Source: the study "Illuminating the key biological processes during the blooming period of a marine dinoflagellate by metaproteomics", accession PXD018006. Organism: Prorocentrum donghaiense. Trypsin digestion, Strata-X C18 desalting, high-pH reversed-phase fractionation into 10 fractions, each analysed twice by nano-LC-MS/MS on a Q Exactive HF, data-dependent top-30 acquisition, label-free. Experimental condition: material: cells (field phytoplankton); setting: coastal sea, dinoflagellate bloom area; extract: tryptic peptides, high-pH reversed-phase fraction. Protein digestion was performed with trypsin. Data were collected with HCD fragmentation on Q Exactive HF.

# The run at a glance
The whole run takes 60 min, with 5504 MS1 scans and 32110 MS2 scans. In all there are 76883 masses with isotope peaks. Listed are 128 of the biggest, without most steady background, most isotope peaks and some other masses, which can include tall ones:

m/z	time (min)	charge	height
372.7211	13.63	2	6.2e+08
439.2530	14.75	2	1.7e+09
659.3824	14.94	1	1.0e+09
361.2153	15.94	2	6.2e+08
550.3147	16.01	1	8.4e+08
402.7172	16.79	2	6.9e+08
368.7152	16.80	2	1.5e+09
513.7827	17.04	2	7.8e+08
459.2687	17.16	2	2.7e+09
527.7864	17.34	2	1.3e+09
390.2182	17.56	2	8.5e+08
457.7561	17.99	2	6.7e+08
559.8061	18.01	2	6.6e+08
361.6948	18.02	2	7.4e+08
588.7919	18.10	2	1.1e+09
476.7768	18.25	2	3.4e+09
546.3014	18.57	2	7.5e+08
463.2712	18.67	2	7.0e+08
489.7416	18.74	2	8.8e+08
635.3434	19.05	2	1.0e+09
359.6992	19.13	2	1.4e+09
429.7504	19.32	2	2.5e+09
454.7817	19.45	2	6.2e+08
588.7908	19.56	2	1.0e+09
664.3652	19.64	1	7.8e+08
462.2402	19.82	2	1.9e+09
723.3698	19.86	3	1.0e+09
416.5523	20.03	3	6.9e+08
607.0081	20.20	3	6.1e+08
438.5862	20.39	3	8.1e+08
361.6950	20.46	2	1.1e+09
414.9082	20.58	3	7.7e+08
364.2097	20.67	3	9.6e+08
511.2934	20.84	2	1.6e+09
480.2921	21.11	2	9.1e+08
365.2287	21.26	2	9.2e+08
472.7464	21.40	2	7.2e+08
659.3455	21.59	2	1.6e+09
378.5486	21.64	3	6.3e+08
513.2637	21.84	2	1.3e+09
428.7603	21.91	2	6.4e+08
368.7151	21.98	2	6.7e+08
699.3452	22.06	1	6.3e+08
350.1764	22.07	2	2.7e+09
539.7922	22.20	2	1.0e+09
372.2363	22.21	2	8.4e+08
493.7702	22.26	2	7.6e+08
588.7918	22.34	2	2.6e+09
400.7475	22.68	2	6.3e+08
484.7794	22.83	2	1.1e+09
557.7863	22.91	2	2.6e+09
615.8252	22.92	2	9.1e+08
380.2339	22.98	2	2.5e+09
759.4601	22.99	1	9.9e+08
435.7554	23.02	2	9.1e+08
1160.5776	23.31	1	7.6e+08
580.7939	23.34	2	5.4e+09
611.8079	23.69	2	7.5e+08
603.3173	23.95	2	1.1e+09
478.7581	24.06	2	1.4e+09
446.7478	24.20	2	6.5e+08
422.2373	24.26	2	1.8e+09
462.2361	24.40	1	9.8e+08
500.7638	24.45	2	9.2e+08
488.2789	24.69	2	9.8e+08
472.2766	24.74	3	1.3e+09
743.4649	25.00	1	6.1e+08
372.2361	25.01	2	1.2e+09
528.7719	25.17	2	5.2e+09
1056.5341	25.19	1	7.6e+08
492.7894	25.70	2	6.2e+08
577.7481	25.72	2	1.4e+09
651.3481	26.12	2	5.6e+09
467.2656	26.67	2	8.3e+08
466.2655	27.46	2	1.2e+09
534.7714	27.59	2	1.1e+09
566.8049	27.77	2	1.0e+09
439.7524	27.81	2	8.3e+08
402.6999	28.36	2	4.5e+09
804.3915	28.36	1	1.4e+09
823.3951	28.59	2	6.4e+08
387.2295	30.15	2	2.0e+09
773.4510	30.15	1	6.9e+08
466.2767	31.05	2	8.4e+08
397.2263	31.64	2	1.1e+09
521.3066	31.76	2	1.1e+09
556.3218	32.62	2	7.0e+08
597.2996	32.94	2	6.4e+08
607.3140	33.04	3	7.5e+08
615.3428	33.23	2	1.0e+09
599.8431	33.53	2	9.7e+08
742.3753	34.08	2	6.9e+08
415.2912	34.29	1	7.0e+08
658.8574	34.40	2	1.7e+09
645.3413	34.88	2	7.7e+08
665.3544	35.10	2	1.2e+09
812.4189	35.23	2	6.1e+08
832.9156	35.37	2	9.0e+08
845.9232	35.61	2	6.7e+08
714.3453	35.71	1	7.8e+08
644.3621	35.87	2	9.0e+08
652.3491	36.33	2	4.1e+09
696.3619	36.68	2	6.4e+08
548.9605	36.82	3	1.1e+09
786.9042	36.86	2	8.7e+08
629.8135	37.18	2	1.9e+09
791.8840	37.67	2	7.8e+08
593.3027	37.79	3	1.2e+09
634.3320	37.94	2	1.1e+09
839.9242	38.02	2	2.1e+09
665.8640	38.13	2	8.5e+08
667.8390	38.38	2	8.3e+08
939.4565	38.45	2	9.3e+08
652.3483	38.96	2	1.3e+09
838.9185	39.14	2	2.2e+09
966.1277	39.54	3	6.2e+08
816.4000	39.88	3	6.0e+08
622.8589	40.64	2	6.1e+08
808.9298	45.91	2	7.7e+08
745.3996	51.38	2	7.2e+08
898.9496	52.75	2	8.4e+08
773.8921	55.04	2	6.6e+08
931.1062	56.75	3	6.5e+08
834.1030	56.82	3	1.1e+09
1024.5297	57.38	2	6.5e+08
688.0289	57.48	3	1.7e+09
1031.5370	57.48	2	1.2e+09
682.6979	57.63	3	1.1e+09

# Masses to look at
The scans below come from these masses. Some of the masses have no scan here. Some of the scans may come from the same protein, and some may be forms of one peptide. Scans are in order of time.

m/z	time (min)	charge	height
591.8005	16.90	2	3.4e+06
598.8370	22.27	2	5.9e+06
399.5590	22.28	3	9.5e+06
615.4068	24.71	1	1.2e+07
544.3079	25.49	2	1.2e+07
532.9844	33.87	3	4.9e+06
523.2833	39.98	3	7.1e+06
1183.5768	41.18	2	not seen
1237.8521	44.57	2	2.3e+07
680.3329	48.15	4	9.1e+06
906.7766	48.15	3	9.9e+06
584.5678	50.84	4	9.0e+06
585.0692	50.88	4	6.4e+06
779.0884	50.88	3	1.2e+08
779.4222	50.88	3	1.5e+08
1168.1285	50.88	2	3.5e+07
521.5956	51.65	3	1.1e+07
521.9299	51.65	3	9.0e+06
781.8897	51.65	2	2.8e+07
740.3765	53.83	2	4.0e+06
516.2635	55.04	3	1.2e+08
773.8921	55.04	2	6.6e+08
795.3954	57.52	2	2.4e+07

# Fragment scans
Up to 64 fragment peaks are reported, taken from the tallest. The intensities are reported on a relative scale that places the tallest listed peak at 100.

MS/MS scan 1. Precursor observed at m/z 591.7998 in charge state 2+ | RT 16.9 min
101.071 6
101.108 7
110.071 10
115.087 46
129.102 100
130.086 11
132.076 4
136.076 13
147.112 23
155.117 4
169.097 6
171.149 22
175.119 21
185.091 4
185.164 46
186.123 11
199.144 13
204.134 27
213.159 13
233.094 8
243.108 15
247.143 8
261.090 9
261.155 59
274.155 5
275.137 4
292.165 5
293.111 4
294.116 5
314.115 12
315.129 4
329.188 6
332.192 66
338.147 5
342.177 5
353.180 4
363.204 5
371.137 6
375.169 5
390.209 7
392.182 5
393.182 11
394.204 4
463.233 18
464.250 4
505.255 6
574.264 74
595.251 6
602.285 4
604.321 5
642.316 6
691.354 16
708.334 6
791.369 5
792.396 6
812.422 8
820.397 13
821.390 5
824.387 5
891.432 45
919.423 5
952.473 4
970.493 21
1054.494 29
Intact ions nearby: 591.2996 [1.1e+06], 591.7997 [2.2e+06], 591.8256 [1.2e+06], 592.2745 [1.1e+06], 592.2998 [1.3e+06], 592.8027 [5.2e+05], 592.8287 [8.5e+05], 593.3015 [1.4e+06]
Suggested sequence: KYAESVMAQR
P(correct): 0.75
Competing matches: anything else - 0.25
Matched peaks: 101.071 [imm(Q)]; 101.108 [a1]; 136.076 [imm(Y)]; 175.119 [y1]; 274.155 [b2-H2O]; 275.137 [b2-NH3]; 292.165 [b2]; 363.204 [b3]; 505.255 [y4]; 604.321 [y5]; 691.354 [y6]; 791.369 [b7-H2O]; 820.397 [y7]; 891.432 [y8]; 1054.494 [y9]

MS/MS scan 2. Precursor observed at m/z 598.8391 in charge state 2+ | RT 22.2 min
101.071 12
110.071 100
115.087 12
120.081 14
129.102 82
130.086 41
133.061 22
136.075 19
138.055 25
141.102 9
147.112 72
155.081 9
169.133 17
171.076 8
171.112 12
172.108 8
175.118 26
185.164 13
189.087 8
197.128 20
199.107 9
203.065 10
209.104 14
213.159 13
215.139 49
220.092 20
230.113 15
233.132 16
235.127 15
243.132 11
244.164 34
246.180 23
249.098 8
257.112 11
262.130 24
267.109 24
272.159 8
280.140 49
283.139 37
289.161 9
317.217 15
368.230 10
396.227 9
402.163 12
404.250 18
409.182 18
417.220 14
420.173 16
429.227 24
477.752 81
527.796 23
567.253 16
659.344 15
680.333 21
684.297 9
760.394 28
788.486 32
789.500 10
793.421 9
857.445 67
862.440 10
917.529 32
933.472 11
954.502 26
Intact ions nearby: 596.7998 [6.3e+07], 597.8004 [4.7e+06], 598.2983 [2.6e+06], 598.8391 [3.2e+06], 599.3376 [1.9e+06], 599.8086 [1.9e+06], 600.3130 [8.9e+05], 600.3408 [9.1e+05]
Suggested sequence: AAHESAILSAVK
P(correct): 0.90
Matched peaks: 110.071 [imm(H)]; 115.087 [a2]; 129.102 [y1-H2O]; 130.086 [y1-NH3]; 147.112 [y1]; 246.180 [y2]; 262.130 [b3-H2O]; 272.159 [int(SAI)]; 280.140 [b3]; 317.217 [y3]; 404.250 [y4]; 409.182 [b4]; 527.796 [y10 2+]; 567.253 [b6]; 680.333 [b7]; 788.486 [y8]; 793.421 [b8]; 862.440 [b9-H2O]; 917.529 [y9]; 933.472 [b10-H2O]

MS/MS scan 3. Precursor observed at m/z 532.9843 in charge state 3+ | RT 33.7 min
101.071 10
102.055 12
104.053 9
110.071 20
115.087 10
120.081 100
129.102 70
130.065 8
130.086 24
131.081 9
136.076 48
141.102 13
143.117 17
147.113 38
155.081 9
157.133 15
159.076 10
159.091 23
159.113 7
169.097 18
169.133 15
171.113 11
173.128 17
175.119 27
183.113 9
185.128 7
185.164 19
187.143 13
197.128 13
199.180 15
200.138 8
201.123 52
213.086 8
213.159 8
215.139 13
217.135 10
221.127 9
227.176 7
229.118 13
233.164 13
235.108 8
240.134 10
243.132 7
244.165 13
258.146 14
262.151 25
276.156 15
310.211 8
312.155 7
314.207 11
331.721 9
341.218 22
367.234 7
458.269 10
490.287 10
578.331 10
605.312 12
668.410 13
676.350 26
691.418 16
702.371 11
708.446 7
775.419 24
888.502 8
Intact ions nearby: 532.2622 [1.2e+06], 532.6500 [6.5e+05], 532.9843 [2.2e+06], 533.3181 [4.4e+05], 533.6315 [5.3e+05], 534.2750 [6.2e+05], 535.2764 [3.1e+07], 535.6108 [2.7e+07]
Suggested sequence: QAAKPVLIVADTIEK with an M+1 precursor
P(correct): 0.98
Matched peaks: 101.071 [a1]; 102.055 [imm(E)]; 129.102 [y1-H2O]; 130.086 [y1-NH3]; 147.113 [y1]; 240.134 [b5-NH3 2+]; 258.146 [y2-H2O]; 276.156 [y2]; 310.211 [int(PVL)]; 490.287 [y4]; 578.331 [b6-NH3]; 605.312 [y5]; 676.350 [y6]; 691.418 [b7-NH3]; 708.446 [b7]; 775.419 [y7]; 888.502 [y8]

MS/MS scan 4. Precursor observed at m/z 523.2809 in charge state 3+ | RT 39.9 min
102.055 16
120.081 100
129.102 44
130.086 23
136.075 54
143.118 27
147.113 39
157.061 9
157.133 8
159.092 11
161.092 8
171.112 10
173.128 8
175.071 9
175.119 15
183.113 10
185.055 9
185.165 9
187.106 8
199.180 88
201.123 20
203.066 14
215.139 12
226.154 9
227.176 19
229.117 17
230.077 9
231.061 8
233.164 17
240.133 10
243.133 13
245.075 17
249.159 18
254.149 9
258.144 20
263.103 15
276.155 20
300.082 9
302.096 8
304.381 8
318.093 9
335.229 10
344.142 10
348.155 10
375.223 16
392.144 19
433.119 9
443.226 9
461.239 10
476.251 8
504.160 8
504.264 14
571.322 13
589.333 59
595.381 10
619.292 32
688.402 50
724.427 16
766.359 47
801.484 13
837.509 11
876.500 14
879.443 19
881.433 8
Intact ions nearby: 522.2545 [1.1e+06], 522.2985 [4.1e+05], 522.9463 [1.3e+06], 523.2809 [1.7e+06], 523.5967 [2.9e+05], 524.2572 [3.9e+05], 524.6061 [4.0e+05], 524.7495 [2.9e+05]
Suggested sequence: KPYSLVLFDEVEK with an M+1 precursor
P(correct): 0.90
Matched peaks: 102.055 [imm(E)]; 120.081 [imm(F)]; 129.102 [y1-H2O]; 130.086 [y1-NH3]; 136.075 [imm(Y)]; 147.113 [y1]; 173.128 [int(SL-CO)]; 183.113 [int(SL-H2O)]; 201.123 [int(SL)]; 226.154 [b2]; 229.117 [int(EV)]; 245.075 [int(DE)]; 258.144 [y2-H2O]; 263.103 [int(FD)]; 276.155 [y2]; 344.142 [int(DEV)]; 348.155 [int(PYS)]; 375.223 [y3]; 392.144 [int(FDE)]; 461.239 [int(PYSL)]; 476.251 [b4]; 504.264 [y4]; 571.322 [b5-H2O]; 589.333 [b5]; 619.292 [y5]; 688.402 [b6]; 766.359 [y6]; 801.484 [b7]; 879.443 [y7]

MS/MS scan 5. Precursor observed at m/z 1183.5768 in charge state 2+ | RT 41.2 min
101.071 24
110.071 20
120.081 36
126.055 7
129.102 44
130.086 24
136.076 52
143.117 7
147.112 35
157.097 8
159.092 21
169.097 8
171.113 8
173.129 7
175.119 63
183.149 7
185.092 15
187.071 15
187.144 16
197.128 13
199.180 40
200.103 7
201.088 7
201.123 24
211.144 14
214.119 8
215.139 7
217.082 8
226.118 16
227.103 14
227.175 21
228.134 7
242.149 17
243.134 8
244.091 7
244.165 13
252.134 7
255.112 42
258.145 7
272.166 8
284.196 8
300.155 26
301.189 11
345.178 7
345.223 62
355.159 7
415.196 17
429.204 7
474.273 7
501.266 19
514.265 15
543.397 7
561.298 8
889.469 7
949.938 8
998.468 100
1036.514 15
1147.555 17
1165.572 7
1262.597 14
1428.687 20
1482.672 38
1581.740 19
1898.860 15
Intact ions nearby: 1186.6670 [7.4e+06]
Suggested sequence: LIGSPPGYVGYDED(+14.02)SQLTDGIR
P(correct): 0.50
Competing matches: LIGSPPGYVGYDE(+14.02)DSQLTDGIR - 0.40
The fragments leave the site open.
Matched peaks, taking the likeliest candidate: 101.071 [imm(Q)]; 129.102 [int(VG-CO)]; 136.076 [imm(Y)]; 143.117 [int(IG-CO)]; 157.097 [int(VG)]; 171.113 [int(IG)]; 175.119 [y1]; 185.092 [int(SP)]; 187.144 [int(LT-CO)]; 197.128 [int(LT-H2O)]; 199.180 [a2]; 215.139 [int(LT)]; 217.082 [int(D(+14.02)S)]; 227.175 [b2]; 242.149 [int(QL)]; 252.134 [int(PPG)]; 258.145 [int(IGS)]; 284.196 [b3]; 345.223 [y3]; 415.196 [int(PPGY)]; 514.265 [int(PPGYV)]; 561.298 [y5]; 889.469 [y8]; 949.938 [y17 2+]; 998.468 [y18 2+]; 1147.555 [y10]; 1262.597 [y11]; 1482.672 [y13]; 1581.740 [y14]; 1898.860 [y17]

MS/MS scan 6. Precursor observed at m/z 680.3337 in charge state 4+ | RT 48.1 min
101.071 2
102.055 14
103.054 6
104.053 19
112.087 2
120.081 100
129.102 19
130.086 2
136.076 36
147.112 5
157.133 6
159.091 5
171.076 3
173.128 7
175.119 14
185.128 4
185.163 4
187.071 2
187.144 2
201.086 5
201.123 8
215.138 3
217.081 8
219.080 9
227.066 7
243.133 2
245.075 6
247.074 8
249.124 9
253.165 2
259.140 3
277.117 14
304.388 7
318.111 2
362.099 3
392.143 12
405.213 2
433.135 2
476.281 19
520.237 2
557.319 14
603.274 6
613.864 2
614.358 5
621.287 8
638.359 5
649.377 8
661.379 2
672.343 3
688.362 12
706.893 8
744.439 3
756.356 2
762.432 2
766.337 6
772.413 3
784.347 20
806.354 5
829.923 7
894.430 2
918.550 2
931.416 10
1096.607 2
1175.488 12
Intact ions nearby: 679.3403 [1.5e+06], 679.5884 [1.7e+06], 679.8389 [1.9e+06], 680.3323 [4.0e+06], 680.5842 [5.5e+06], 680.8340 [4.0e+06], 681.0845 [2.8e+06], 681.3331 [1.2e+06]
Suggested sequence: no peptide assigned

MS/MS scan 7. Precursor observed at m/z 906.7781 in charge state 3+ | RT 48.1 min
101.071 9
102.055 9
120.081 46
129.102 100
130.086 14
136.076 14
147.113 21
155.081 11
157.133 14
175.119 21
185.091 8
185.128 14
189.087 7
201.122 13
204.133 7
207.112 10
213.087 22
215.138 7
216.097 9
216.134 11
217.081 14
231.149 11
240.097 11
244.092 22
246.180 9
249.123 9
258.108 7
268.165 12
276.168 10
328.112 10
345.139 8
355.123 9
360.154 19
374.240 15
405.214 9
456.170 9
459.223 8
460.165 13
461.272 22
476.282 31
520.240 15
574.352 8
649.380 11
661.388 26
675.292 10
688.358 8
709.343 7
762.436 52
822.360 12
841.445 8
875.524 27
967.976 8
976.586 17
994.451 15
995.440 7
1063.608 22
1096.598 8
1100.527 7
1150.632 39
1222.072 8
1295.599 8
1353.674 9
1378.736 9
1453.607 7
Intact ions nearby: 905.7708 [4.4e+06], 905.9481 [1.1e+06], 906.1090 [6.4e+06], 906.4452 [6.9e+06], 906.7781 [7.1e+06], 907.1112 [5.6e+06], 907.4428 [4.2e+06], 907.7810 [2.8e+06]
Suggested sequence: none found

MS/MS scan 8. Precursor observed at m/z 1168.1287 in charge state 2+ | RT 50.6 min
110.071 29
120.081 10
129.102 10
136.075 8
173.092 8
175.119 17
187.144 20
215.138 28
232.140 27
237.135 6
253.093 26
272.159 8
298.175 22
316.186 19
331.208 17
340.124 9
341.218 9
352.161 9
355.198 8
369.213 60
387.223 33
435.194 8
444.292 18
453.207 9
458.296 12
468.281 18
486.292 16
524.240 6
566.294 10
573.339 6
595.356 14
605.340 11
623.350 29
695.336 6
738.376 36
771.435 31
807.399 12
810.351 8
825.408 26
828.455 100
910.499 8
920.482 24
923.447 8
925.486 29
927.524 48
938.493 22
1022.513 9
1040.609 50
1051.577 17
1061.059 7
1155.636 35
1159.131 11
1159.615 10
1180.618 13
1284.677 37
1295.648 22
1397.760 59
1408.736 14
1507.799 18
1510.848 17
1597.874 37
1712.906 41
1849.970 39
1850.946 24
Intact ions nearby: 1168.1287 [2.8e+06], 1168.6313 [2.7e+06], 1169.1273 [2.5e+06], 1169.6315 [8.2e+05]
Suggested sequence: TLTAVHDSILEDIVGPTEIVGR
P(correct): 0.99
Matched peaks: 110.071 [imm(H)]; 173.092 [int(TA)]; 175.119 [y1]; 187.144 [a2]; 215.138 [b2]; 232.140 [y2]; 237.135 [int(VH)]; 253.093 [int(HD)]; 272.159 [int(TAV)]; 298.175 [b3-H2O]; 316.186 [b3]; 331.208 [y3]; 340.124 [int(HDS)]; 352.161 [int(VHD)]; 355.198 [int(VGPT)]; 369.213 [b4-H2O]; 387.223 [b4]; 444.292 [y4]; 453.207 [int(HDSI)]; 458.296 [a5]; 468.281 [b5-H2O]; 486.292 [b5]; 573.339 [y5]; 595.356 [a6]; 605.340 [b6-H2O]; 623.350 [b6]; 738.376 [b7]; 771.435 [y7]; 807.399 [b8-H2O]; 825.408 [b8]; 828.455 [y8]; 910.499 [y9-NH3]; 920.482 [b9-H2O]; 925.486 [y17 2+]; 927.524 [y9]; 938.493 [b9]; 1040.609 [y10]; 1051.577 [b10]; 1061.059 [y20 2+]; 1155.636 [y11]; 1159.131 [p-H2O 2+]; 1159.615 [p-NH3 2+]; 1180.618 [b11]; 1284.677 [y12]; 1295.648 [b12]; 1397.760 [y13]; 1408.736 [b13]; 1507.799 [b14]; 1510.848 [y14]; 1597.874 [y15]; 1712.906 [y16]; 1849.970 [y17]

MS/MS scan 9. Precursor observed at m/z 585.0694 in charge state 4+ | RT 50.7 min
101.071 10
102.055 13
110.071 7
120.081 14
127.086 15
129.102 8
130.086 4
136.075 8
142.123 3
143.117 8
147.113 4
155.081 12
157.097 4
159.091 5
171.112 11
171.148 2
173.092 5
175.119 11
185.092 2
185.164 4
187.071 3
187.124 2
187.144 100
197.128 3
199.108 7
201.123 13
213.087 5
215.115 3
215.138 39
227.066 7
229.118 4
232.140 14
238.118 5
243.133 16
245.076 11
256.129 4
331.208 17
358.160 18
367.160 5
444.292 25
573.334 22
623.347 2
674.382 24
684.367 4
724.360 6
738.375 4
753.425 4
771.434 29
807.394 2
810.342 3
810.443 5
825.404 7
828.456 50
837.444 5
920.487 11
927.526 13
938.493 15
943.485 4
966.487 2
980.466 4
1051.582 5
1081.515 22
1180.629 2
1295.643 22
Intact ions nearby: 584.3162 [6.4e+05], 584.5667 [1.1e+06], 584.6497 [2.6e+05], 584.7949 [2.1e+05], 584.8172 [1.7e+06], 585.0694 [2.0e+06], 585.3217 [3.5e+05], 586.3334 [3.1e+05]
Suggested sequence: TLTAVHDSILEDIVGPTEIVGR with an M+2 precursor
P(correct): 0.99
Matched peaks: 102.055 [imm(E)]; 110.071 [imm(H)]; 127.086 [int(GP-CO)]; 129.102 [int(VG-CO)]; 143.117 [int(AV-CO)]; 155.081 [int(GP)]; 157.097 [int(VG)]; 171.112 [int(AV)]; 173.092 [int(TA)]; 175.119 [y1]; 187.144 [a2]; 197.128 [b2-H2O]; 199.108 [int(PT)]; 201.123 [int(SI)]; 215.115 [y2-NH3]; 215.138 [b2]; 227.066 [int(ED-H2O)]; 229.118 [int(DI)]; 232.140 [y2]; 238.118 [int(GPT-H2O)]; 243.133 [int(LE)]; 245.076 [int(ED)]; 256.129 [int(GPT)]; 331.208 [y3]; 358.160 [int(LED)]; 444.292 [y4]; 573.334 [y5]; 623.347 [b6]; 674.382 [y6]; 738.375 [b7]; 753.425 [y7-H2O]; 771.434 [y7]; 807.394 [b8-H2O]; 810.443 [y8-H2O]; 825.404 [b8]; 828.456 [y8]; 920.487 [b9-H2O]; 927.526 [y9]; 938.493 [b9]; 1051.582 [b10]; 1180.629 [b11]; 1295.643 [b12]

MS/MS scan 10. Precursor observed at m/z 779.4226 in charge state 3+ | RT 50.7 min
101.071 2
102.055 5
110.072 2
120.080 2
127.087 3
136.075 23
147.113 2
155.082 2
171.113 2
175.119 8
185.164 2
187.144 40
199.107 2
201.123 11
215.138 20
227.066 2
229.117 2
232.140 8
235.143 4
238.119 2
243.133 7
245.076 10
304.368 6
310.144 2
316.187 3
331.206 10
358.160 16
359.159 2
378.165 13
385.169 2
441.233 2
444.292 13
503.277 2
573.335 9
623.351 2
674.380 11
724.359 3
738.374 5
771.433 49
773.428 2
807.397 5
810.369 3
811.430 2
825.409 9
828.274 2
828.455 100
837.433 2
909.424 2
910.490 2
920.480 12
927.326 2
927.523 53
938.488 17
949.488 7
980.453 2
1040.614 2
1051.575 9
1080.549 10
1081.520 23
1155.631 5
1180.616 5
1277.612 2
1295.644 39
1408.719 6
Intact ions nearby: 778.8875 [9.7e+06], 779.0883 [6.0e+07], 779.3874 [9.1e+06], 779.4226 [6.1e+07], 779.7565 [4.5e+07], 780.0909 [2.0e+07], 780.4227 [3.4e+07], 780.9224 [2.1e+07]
Suggested sequence: TLTAVHDSILEDIVGPTEIVGR with an M+1 precursor
P(correct): 0.99
Matched peaks: 102.055 [imm(E)]; 110.072 [imm(H)]; 127.087 [int(GP-CO)]; 155.082 [int(GP)]; 171.113 [int(AV)]; 175.119 [y1]; 187.144 [a2]; 199.107 [int(PT)]; 201.123 [int(SI)]; 215.138 [b2]; 227.066 [int(ED-H2O)]; 229.117 [int(DI)]; 232.140 [y2]; 243.133 [int(LE)]; 245.076 [int(ED)]; 316.187 [b3]; 331.206 [y3]; 358.160 [int(LED)]; 385.169 [int(GPTE)]; 441.233 [int(PTEI)]; 444.292 [y4]; 573.335 [y5]; 623.351 [b6]; 674.380 [y6]; 738.374 [b7]; 771.433 [y7]; 807.397 [b8-H2O]; 811.430 [y8-NH3]; 825.409 [b8]; 828.455 [y8]; 910.490 [y9-NH3]; 920.480 [b9-H2O]; 927.523 [y9]; 938.488 [b9]; 1040.614 [y10]; 1051.575 [b10]; 1155.631 [y11]; 1180.616 [b11]; 1295.644 [b12]; 1408.719 [b13]

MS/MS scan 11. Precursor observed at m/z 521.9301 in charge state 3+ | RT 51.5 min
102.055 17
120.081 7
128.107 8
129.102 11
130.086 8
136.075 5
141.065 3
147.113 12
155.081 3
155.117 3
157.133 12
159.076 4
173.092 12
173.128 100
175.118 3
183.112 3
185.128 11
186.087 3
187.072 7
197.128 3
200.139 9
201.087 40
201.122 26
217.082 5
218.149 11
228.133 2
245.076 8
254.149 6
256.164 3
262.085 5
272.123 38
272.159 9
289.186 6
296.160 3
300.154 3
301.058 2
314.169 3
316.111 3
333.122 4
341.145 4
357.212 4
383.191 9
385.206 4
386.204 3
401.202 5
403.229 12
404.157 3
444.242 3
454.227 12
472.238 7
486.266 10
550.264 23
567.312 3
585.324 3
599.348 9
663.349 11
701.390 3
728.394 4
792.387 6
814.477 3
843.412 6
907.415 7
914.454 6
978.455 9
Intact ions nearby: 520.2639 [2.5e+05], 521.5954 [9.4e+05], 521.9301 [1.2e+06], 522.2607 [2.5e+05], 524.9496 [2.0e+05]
Suggested sequence: SIAEALADEIM(+15.99)NAAK with an M+1 precursor
P(correct): 0.99
Matched peaks: 102.055 [imm(E)]; 129.102 [y1-H2O]; 130.086 [y1-NH3]; 147.113 [y1]; 157.133 [int(IA-CO)]; 159.076 [int(AD-CO)]; 173.092 [int(AE-CO)]; 173.128 [a2]; 183.112 [b2-H2O]; 185.128 [int(IA)]; 186.087 [int(NA)]; 187.072 [int(AD)]; 200.139 [y2-H2O]; 201.087 [int(AE)]; 201.122 [b2]; 217.082 [int(DE-CO)]; 218.149 [y2]; 245.076 [int(DE)]; 254.149 [b3-H2O]; 256.164 [int(ALA)]; 262.085 [int(M(+15.99)N)]; 272.123 [int(AEA)]; 272.159 [b3]; 289.186 [y3]; 296.160 [int(IAE-H2O)]; 300.154 [int(LAD)]; 314.169 [int(IAE)]; 316.111 [int(ADE)]; 333.122 [int(M(+15.99)NA)]; 383.191 [b4-H2O]; 385.206 [int(IAEA)]; 386.204 [y4-NH3]; 401.202 [b4]; 403.229 [y4]; 404.157 [int(M(+15.99)NAA)]; 444.242 [a5]; 454.227 [b5-H2O]; 472.238 [b5]; 486.266 [y5-CH4SO]; 550.264 [y5]; 567.312 [b6-H2O]; 585.324 [b6]; 599.348 [y6-CH4SO]; 663.349 [y6]; 728.394 [y7-CH4SO]; 792.387 [y7]; 907.415 [y8]; 914.454 [y9-CH4SO]; 978.455 [y9]

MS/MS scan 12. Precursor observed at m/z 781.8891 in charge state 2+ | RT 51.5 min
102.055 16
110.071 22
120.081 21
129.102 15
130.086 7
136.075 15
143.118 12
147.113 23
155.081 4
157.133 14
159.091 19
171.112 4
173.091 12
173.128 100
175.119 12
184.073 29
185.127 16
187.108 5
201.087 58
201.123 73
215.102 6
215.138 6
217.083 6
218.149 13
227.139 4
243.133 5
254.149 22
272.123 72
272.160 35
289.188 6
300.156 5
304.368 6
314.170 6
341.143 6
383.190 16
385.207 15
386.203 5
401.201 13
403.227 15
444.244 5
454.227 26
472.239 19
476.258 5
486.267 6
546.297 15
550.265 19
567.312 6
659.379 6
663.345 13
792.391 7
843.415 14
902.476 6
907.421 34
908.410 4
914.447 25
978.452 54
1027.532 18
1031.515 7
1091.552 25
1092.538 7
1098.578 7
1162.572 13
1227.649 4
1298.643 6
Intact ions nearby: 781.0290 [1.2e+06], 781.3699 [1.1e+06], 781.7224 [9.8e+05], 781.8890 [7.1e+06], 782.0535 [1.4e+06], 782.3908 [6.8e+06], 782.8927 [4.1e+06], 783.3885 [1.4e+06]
Suggested sequence: SIAEALADEIM(+15.99)NAAK
P(correct): 0.99
Matched peaks: 102.055 [imm(E)]; 129.102 [y1-H2O]; 130.086 [y1-NH3]; 147.113 [y1]; 157.133 [int(IA-CO)]; 173.091 [int(AE-CO)]; 173.128 [a2]; 185.127 [int(IA)]; 201.087 [int(AE)]; 201.123 [b2]; 215.138 [int(EI-CO)]; 218.149 [y2]; 243.133 [int(EI)]; 254.149 [b3-H2O]; 272.123 [int(AEA)]; 272.160 [b3]; 289.188 [y3]; 300.156 [int(LAD)]; 314.170 [int(IAE)]; 383.190 [b4-H2O]; 385.207 [int(IAEA)]; 386.203 [y4-NH3]; 401.201 [b4]; 403.227 [y4]; 444.244 [a5]; 454.227 [b5-H2O]; 472.239 [b5]; 486.267 [y5-CH4SO]; 550.265 [y5]; 567.312 [b6-H2O]; 663.345 [y6]; 792.391 [y7]; 843.415 [y8-CH4SO]; 907.421 [y8]; 978.452 [y9]; 1091.552 [y10]; 1098.578 [y11-CH4SO]; 1162.572 [y11]

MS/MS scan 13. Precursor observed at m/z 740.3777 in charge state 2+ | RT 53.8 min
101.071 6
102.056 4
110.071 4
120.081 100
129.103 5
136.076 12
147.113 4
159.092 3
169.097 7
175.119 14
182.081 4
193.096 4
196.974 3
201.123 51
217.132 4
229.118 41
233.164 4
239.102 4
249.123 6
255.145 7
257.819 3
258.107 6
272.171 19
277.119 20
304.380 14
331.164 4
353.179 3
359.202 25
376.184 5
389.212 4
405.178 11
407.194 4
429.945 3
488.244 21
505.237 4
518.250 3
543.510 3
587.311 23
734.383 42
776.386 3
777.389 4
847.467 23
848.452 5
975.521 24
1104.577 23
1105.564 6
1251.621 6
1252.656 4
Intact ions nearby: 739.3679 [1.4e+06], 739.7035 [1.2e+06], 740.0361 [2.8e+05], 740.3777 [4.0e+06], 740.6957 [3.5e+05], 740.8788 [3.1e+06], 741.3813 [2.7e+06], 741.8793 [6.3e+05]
Suggested sequence: DLFEQLFVESPR
P(correct): 0.99
Matched peaks: 101.071 [imm(Q)]; 102.056 [imm(E)]; 120.081 [imm(F)]; 175.119 [y1]; 201.123 [a2]; 229.118 [b2]; 249.123 [int(FE-CO)]; 255.145 [y2-NH3]; 258.107 [int(EQ)]; 272.171 [y2]; 277.119 [int(FE)]; 359.202 [y3]; 376.184 [b3]; 405.178 [int(FEQ)]; 488.244 [y4]; 505.237 [b4]; 587.311 [y5]; 734.383 [y6]; 847.467 [y7]; 975.521 [y8]; 1104.577 [y9]; 1251.621 [y10]

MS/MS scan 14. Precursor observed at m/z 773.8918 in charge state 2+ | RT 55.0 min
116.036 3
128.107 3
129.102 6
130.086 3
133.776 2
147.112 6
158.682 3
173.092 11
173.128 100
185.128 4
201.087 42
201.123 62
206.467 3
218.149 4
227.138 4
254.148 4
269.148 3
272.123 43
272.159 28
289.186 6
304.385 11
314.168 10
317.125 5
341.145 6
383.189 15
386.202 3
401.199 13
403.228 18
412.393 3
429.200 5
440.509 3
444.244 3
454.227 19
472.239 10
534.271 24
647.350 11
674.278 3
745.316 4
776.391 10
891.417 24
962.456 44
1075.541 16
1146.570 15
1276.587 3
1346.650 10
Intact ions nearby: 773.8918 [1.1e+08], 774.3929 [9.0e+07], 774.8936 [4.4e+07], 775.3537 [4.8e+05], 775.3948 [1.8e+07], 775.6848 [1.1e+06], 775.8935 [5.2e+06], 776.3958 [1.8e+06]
Compared with scan 12, this peptide measures about 15.99 Da lighter. The peaks in common include that scan's b2, b3, b4, b5, y1, y2, y3 and y4. Moved by the same mass: scan 12's y5 to 534.271, y6 to 647.350, y7 to 776.391, y8 to 891.417, y9 to 962.456.
Suggested sequence: SIAEALADEIMNAAK
P(correct): 0.99
Matched peaks: 129.102 [y1-H2O]; 130.086 [y1-NH3]; 147.112 [y1]; 173.092 [int(AE-CO)]; 173.128 [a2]; 185.128 [int(IA)]; 201.087 [int(AE)]; 201.123 [b2]; 218.149 [y2]; 254.148 [b3-H2O]; 272.123 [int(AEA)]; 272.159 [b3]; 289.186 [y3]; 314.168 [int(IAE)]; 317.125 [int(MNA)]; 383.189 [b4-H2O]; 386.202 [y4-NH3]; 401.199 [b4]; 403.228 [y4]; 444.244 [a5]; 454.227 [b5-H2O]; 472.239 [b5]; 534.271 [y5]; 647.350 [y6]; 776.391 [y7]; 891.417 [y8]; 962.456 [y9]; 1075.541 [y10]; 1146.570 [y11]; 1346.650 [y13]

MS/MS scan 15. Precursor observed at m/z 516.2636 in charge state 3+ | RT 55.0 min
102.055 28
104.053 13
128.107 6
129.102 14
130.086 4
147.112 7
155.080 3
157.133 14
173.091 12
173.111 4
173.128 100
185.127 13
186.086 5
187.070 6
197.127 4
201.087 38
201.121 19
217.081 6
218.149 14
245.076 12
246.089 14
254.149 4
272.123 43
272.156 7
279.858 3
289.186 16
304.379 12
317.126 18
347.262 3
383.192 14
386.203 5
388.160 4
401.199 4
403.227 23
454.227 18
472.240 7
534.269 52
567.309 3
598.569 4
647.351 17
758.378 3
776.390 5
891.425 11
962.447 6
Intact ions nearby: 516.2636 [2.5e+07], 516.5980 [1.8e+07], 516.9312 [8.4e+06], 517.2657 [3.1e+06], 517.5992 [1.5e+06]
Same neutral mass as scan 14, at another charge and at about the same time. Recurring here: scan 14's y2, y3, y4, y5, y6, y7, y8 and y9.
Suggested sequence: SIAEALADEIMNAAK
P(correct): 0.99
Matched peaks: 102.055 [imm(E)]; 104.053 [imm(M)]; 129.102 [y1-H2O]; 130.086 [y1-NH3]; 147.112 [y1]; 157.133 [int(IA-CO)]; 173.091 [int(AE-CO)]; 173.128 [a2]; 185.127 [int(IA)]; 186.086 [int(NA)]; 187.070 [int(AD)]; 201.087 [int(AE)]; 201.121 [b2]; 217.081 [int(DE-CO)]; 218.149 [y2]; 245.076 [int(DE)]; 246.089 [int(MN)]; 254.149 [b3-H2O]; 272.123 [int(AEA)]; 272.156 [b3]; 289.186 [y3]; 317.126 [int(MNA)]; 383.192 [b4-H2O]; 386.203 [y4-NH3]; 388.160 [int(MNAA)]; 401.199 [b4]; 403.227 [y4]; 454.227 [b5-H2O]; 472.240 [b5]; 534.269 [y5]; 567.309 [b6-H2O]; 647.351 [y6]; 758.378 [y7-H2O]; 776.390 [y7]; 891.425 [y8]; 962.447 [y9]

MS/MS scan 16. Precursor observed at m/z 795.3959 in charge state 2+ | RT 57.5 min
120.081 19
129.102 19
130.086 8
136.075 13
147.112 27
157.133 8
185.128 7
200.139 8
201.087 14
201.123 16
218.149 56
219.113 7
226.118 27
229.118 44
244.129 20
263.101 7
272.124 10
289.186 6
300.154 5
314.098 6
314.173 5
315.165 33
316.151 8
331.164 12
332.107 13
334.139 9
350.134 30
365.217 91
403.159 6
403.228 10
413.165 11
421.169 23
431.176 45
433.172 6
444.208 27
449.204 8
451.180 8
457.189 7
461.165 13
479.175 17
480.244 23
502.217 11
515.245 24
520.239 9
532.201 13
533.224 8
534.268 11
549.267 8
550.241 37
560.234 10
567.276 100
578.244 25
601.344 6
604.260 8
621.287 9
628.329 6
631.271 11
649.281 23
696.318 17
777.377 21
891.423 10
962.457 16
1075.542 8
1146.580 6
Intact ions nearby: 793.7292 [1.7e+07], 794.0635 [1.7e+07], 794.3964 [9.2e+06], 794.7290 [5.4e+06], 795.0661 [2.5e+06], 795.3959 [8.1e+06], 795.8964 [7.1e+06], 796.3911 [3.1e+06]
Against scan 14, the neutral mass is about 43.01 Da heavier. Shared peaks include that scan's y2, y3, y4, y5, y8, y9, y10 and y11. Moved by the same mass: that scan's b2 to 244.129, b3 to 315.165, b4 to 444.208, b5 to 515.245.
Suggested sequence: (+43.01)-SIAEALADEIMNAAK
P(correct): 0.90
Matched peaks: 129.102 [y1-H2O]; 130.086 [y1-NH3]; 147.112 [y1]; 200.139 [y2-H2O]; 201.123 [y2-NH3]; 218.149 [y2]; 226.118 [b2-H2O]; 244.129 [b2]; 272.124 [int(AEA)]; 289.186 [y3]; 300.154 [int(LAD)]; 314.173 [int(IAE)]; 315.165 [b3]; 403.228 [y4]; 444.208 [b4]; 515.245 [b5]; 534.268 [y5]; 628.329 [b6]; 891.423 [y8]; 962.457 [y9]; 1075.542 [y10]; 1146.580 [y11]

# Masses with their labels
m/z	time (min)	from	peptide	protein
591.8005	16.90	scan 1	KYAESVMAQR (uncertain)	-
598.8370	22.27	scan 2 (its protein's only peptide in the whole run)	AAHESAILSAVK	Uncharacterized protein (A0ABN9WGK3) (rests on one peptide)
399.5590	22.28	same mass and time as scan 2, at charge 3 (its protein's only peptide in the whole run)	AAHESAILSAVK	Uncharacterized protein (A0ABN9WGK3) (rests on one peptide)
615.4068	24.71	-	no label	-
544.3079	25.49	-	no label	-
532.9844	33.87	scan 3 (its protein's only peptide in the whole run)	QAAKPVLIVADTIEK with an M+1 precursor	Uncharacterized protein (A0ABN9UD93) (rests on one peptide)
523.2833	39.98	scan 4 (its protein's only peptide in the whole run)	KPYSLVLFDEVEK with an M+1 precursor	Clp ATPase C-terminal domain-containing protein (A0ABN9X046) (rests on one peptide)
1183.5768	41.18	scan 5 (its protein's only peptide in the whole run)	LIGSPPGYVGYDED(+14.02)SQLTDGIR (site uncertain)	Clp ATPase C-terminal domain-containing protein (A0ABN9X046) (rests on one peptide)
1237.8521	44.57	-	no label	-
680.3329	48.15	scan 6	no label	-
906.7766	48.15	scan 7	no label	-
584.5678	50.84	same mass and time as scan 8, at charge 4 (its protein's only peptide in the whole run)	TLTAVHDSILEDIVGPTEIVGR	40S ribosomal protein S7 (A0ABN9RNP8) (rests on one peptide)
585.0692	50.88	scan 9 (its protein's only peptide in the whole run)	TLTAVHDSILEDIVGPTEIVGR with an M+2 precursor	40S ribosomal protein S7 (A0ABN9RNP8) (rests on one peptide)
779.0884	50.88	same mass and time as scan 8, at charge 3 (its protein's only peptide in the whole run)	TLTAVHDSILEDIVGPTEIVGR	40S ribosomal protein S7 (A0ABN9RNP8) (rests on one peptide)
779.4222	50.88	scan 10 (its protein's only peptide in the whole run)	TLTAVHDSILEDIVGPTEIVGR with an M+1 precursor	40S ribosomal protein S7 (A0ABN9RNP8) (rests on one peptide)
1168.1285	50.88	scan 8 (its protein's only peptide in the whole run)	TLTAVHDSILEDIVGPTEIVGR	40S ribosomal protein S7 (A0ABN9RNP8) (rests on one peptide)
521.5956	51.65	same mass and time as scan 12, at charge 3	SIAEALADEIM(+15.99)NAAK	Small ribosomal subunit protein uS7 domain-containing protein (A0ABN9WM38)
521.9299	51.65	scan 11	SIAEALADEIM(+15.99)NAAK with an M+1 precursor	Small ribosomal subunit protein uS7 domain-containing protein (A0ABN9WM38)
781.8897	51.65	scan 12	SIAEALADEIM(+15.99)NAAK	Small ribosomal subunit protein uS7 domain-containing protein (A0ABN9WM38)
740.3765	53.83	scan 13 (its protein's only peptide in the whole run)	DLFEQLFVESPR	Ubiquitin-activating enzyme E1 C-terminal domain-containing protein (A0ABN9X1U1) (rests on one peptide)
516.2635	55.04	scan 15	SIAEALADEIMNAAK	Small ribosomal subunit protein uS7 domain-containing protein (A0ABN9WM38)
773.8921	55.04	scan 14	SIAEALADEIMNAAK	Small ribosomal subunit protein uS7 domain-containing protein (A0ABN9WM38)
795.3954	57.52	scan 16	(+43.01)-SIAEALADEIMNAAK	Small ribosomal subunit protein uS7 domain-containing protein (A0ABN9WM38)

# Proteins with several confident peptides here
- Scans 4 and 5: 2 peptides of Clp ATPase C-terminal domain-containing protein (PCOR1329_LOCUS70999, A0ABN9X046, Prorocentrum cordatum). These scans cover residues 18-39 and 41-53 of its 274 residues.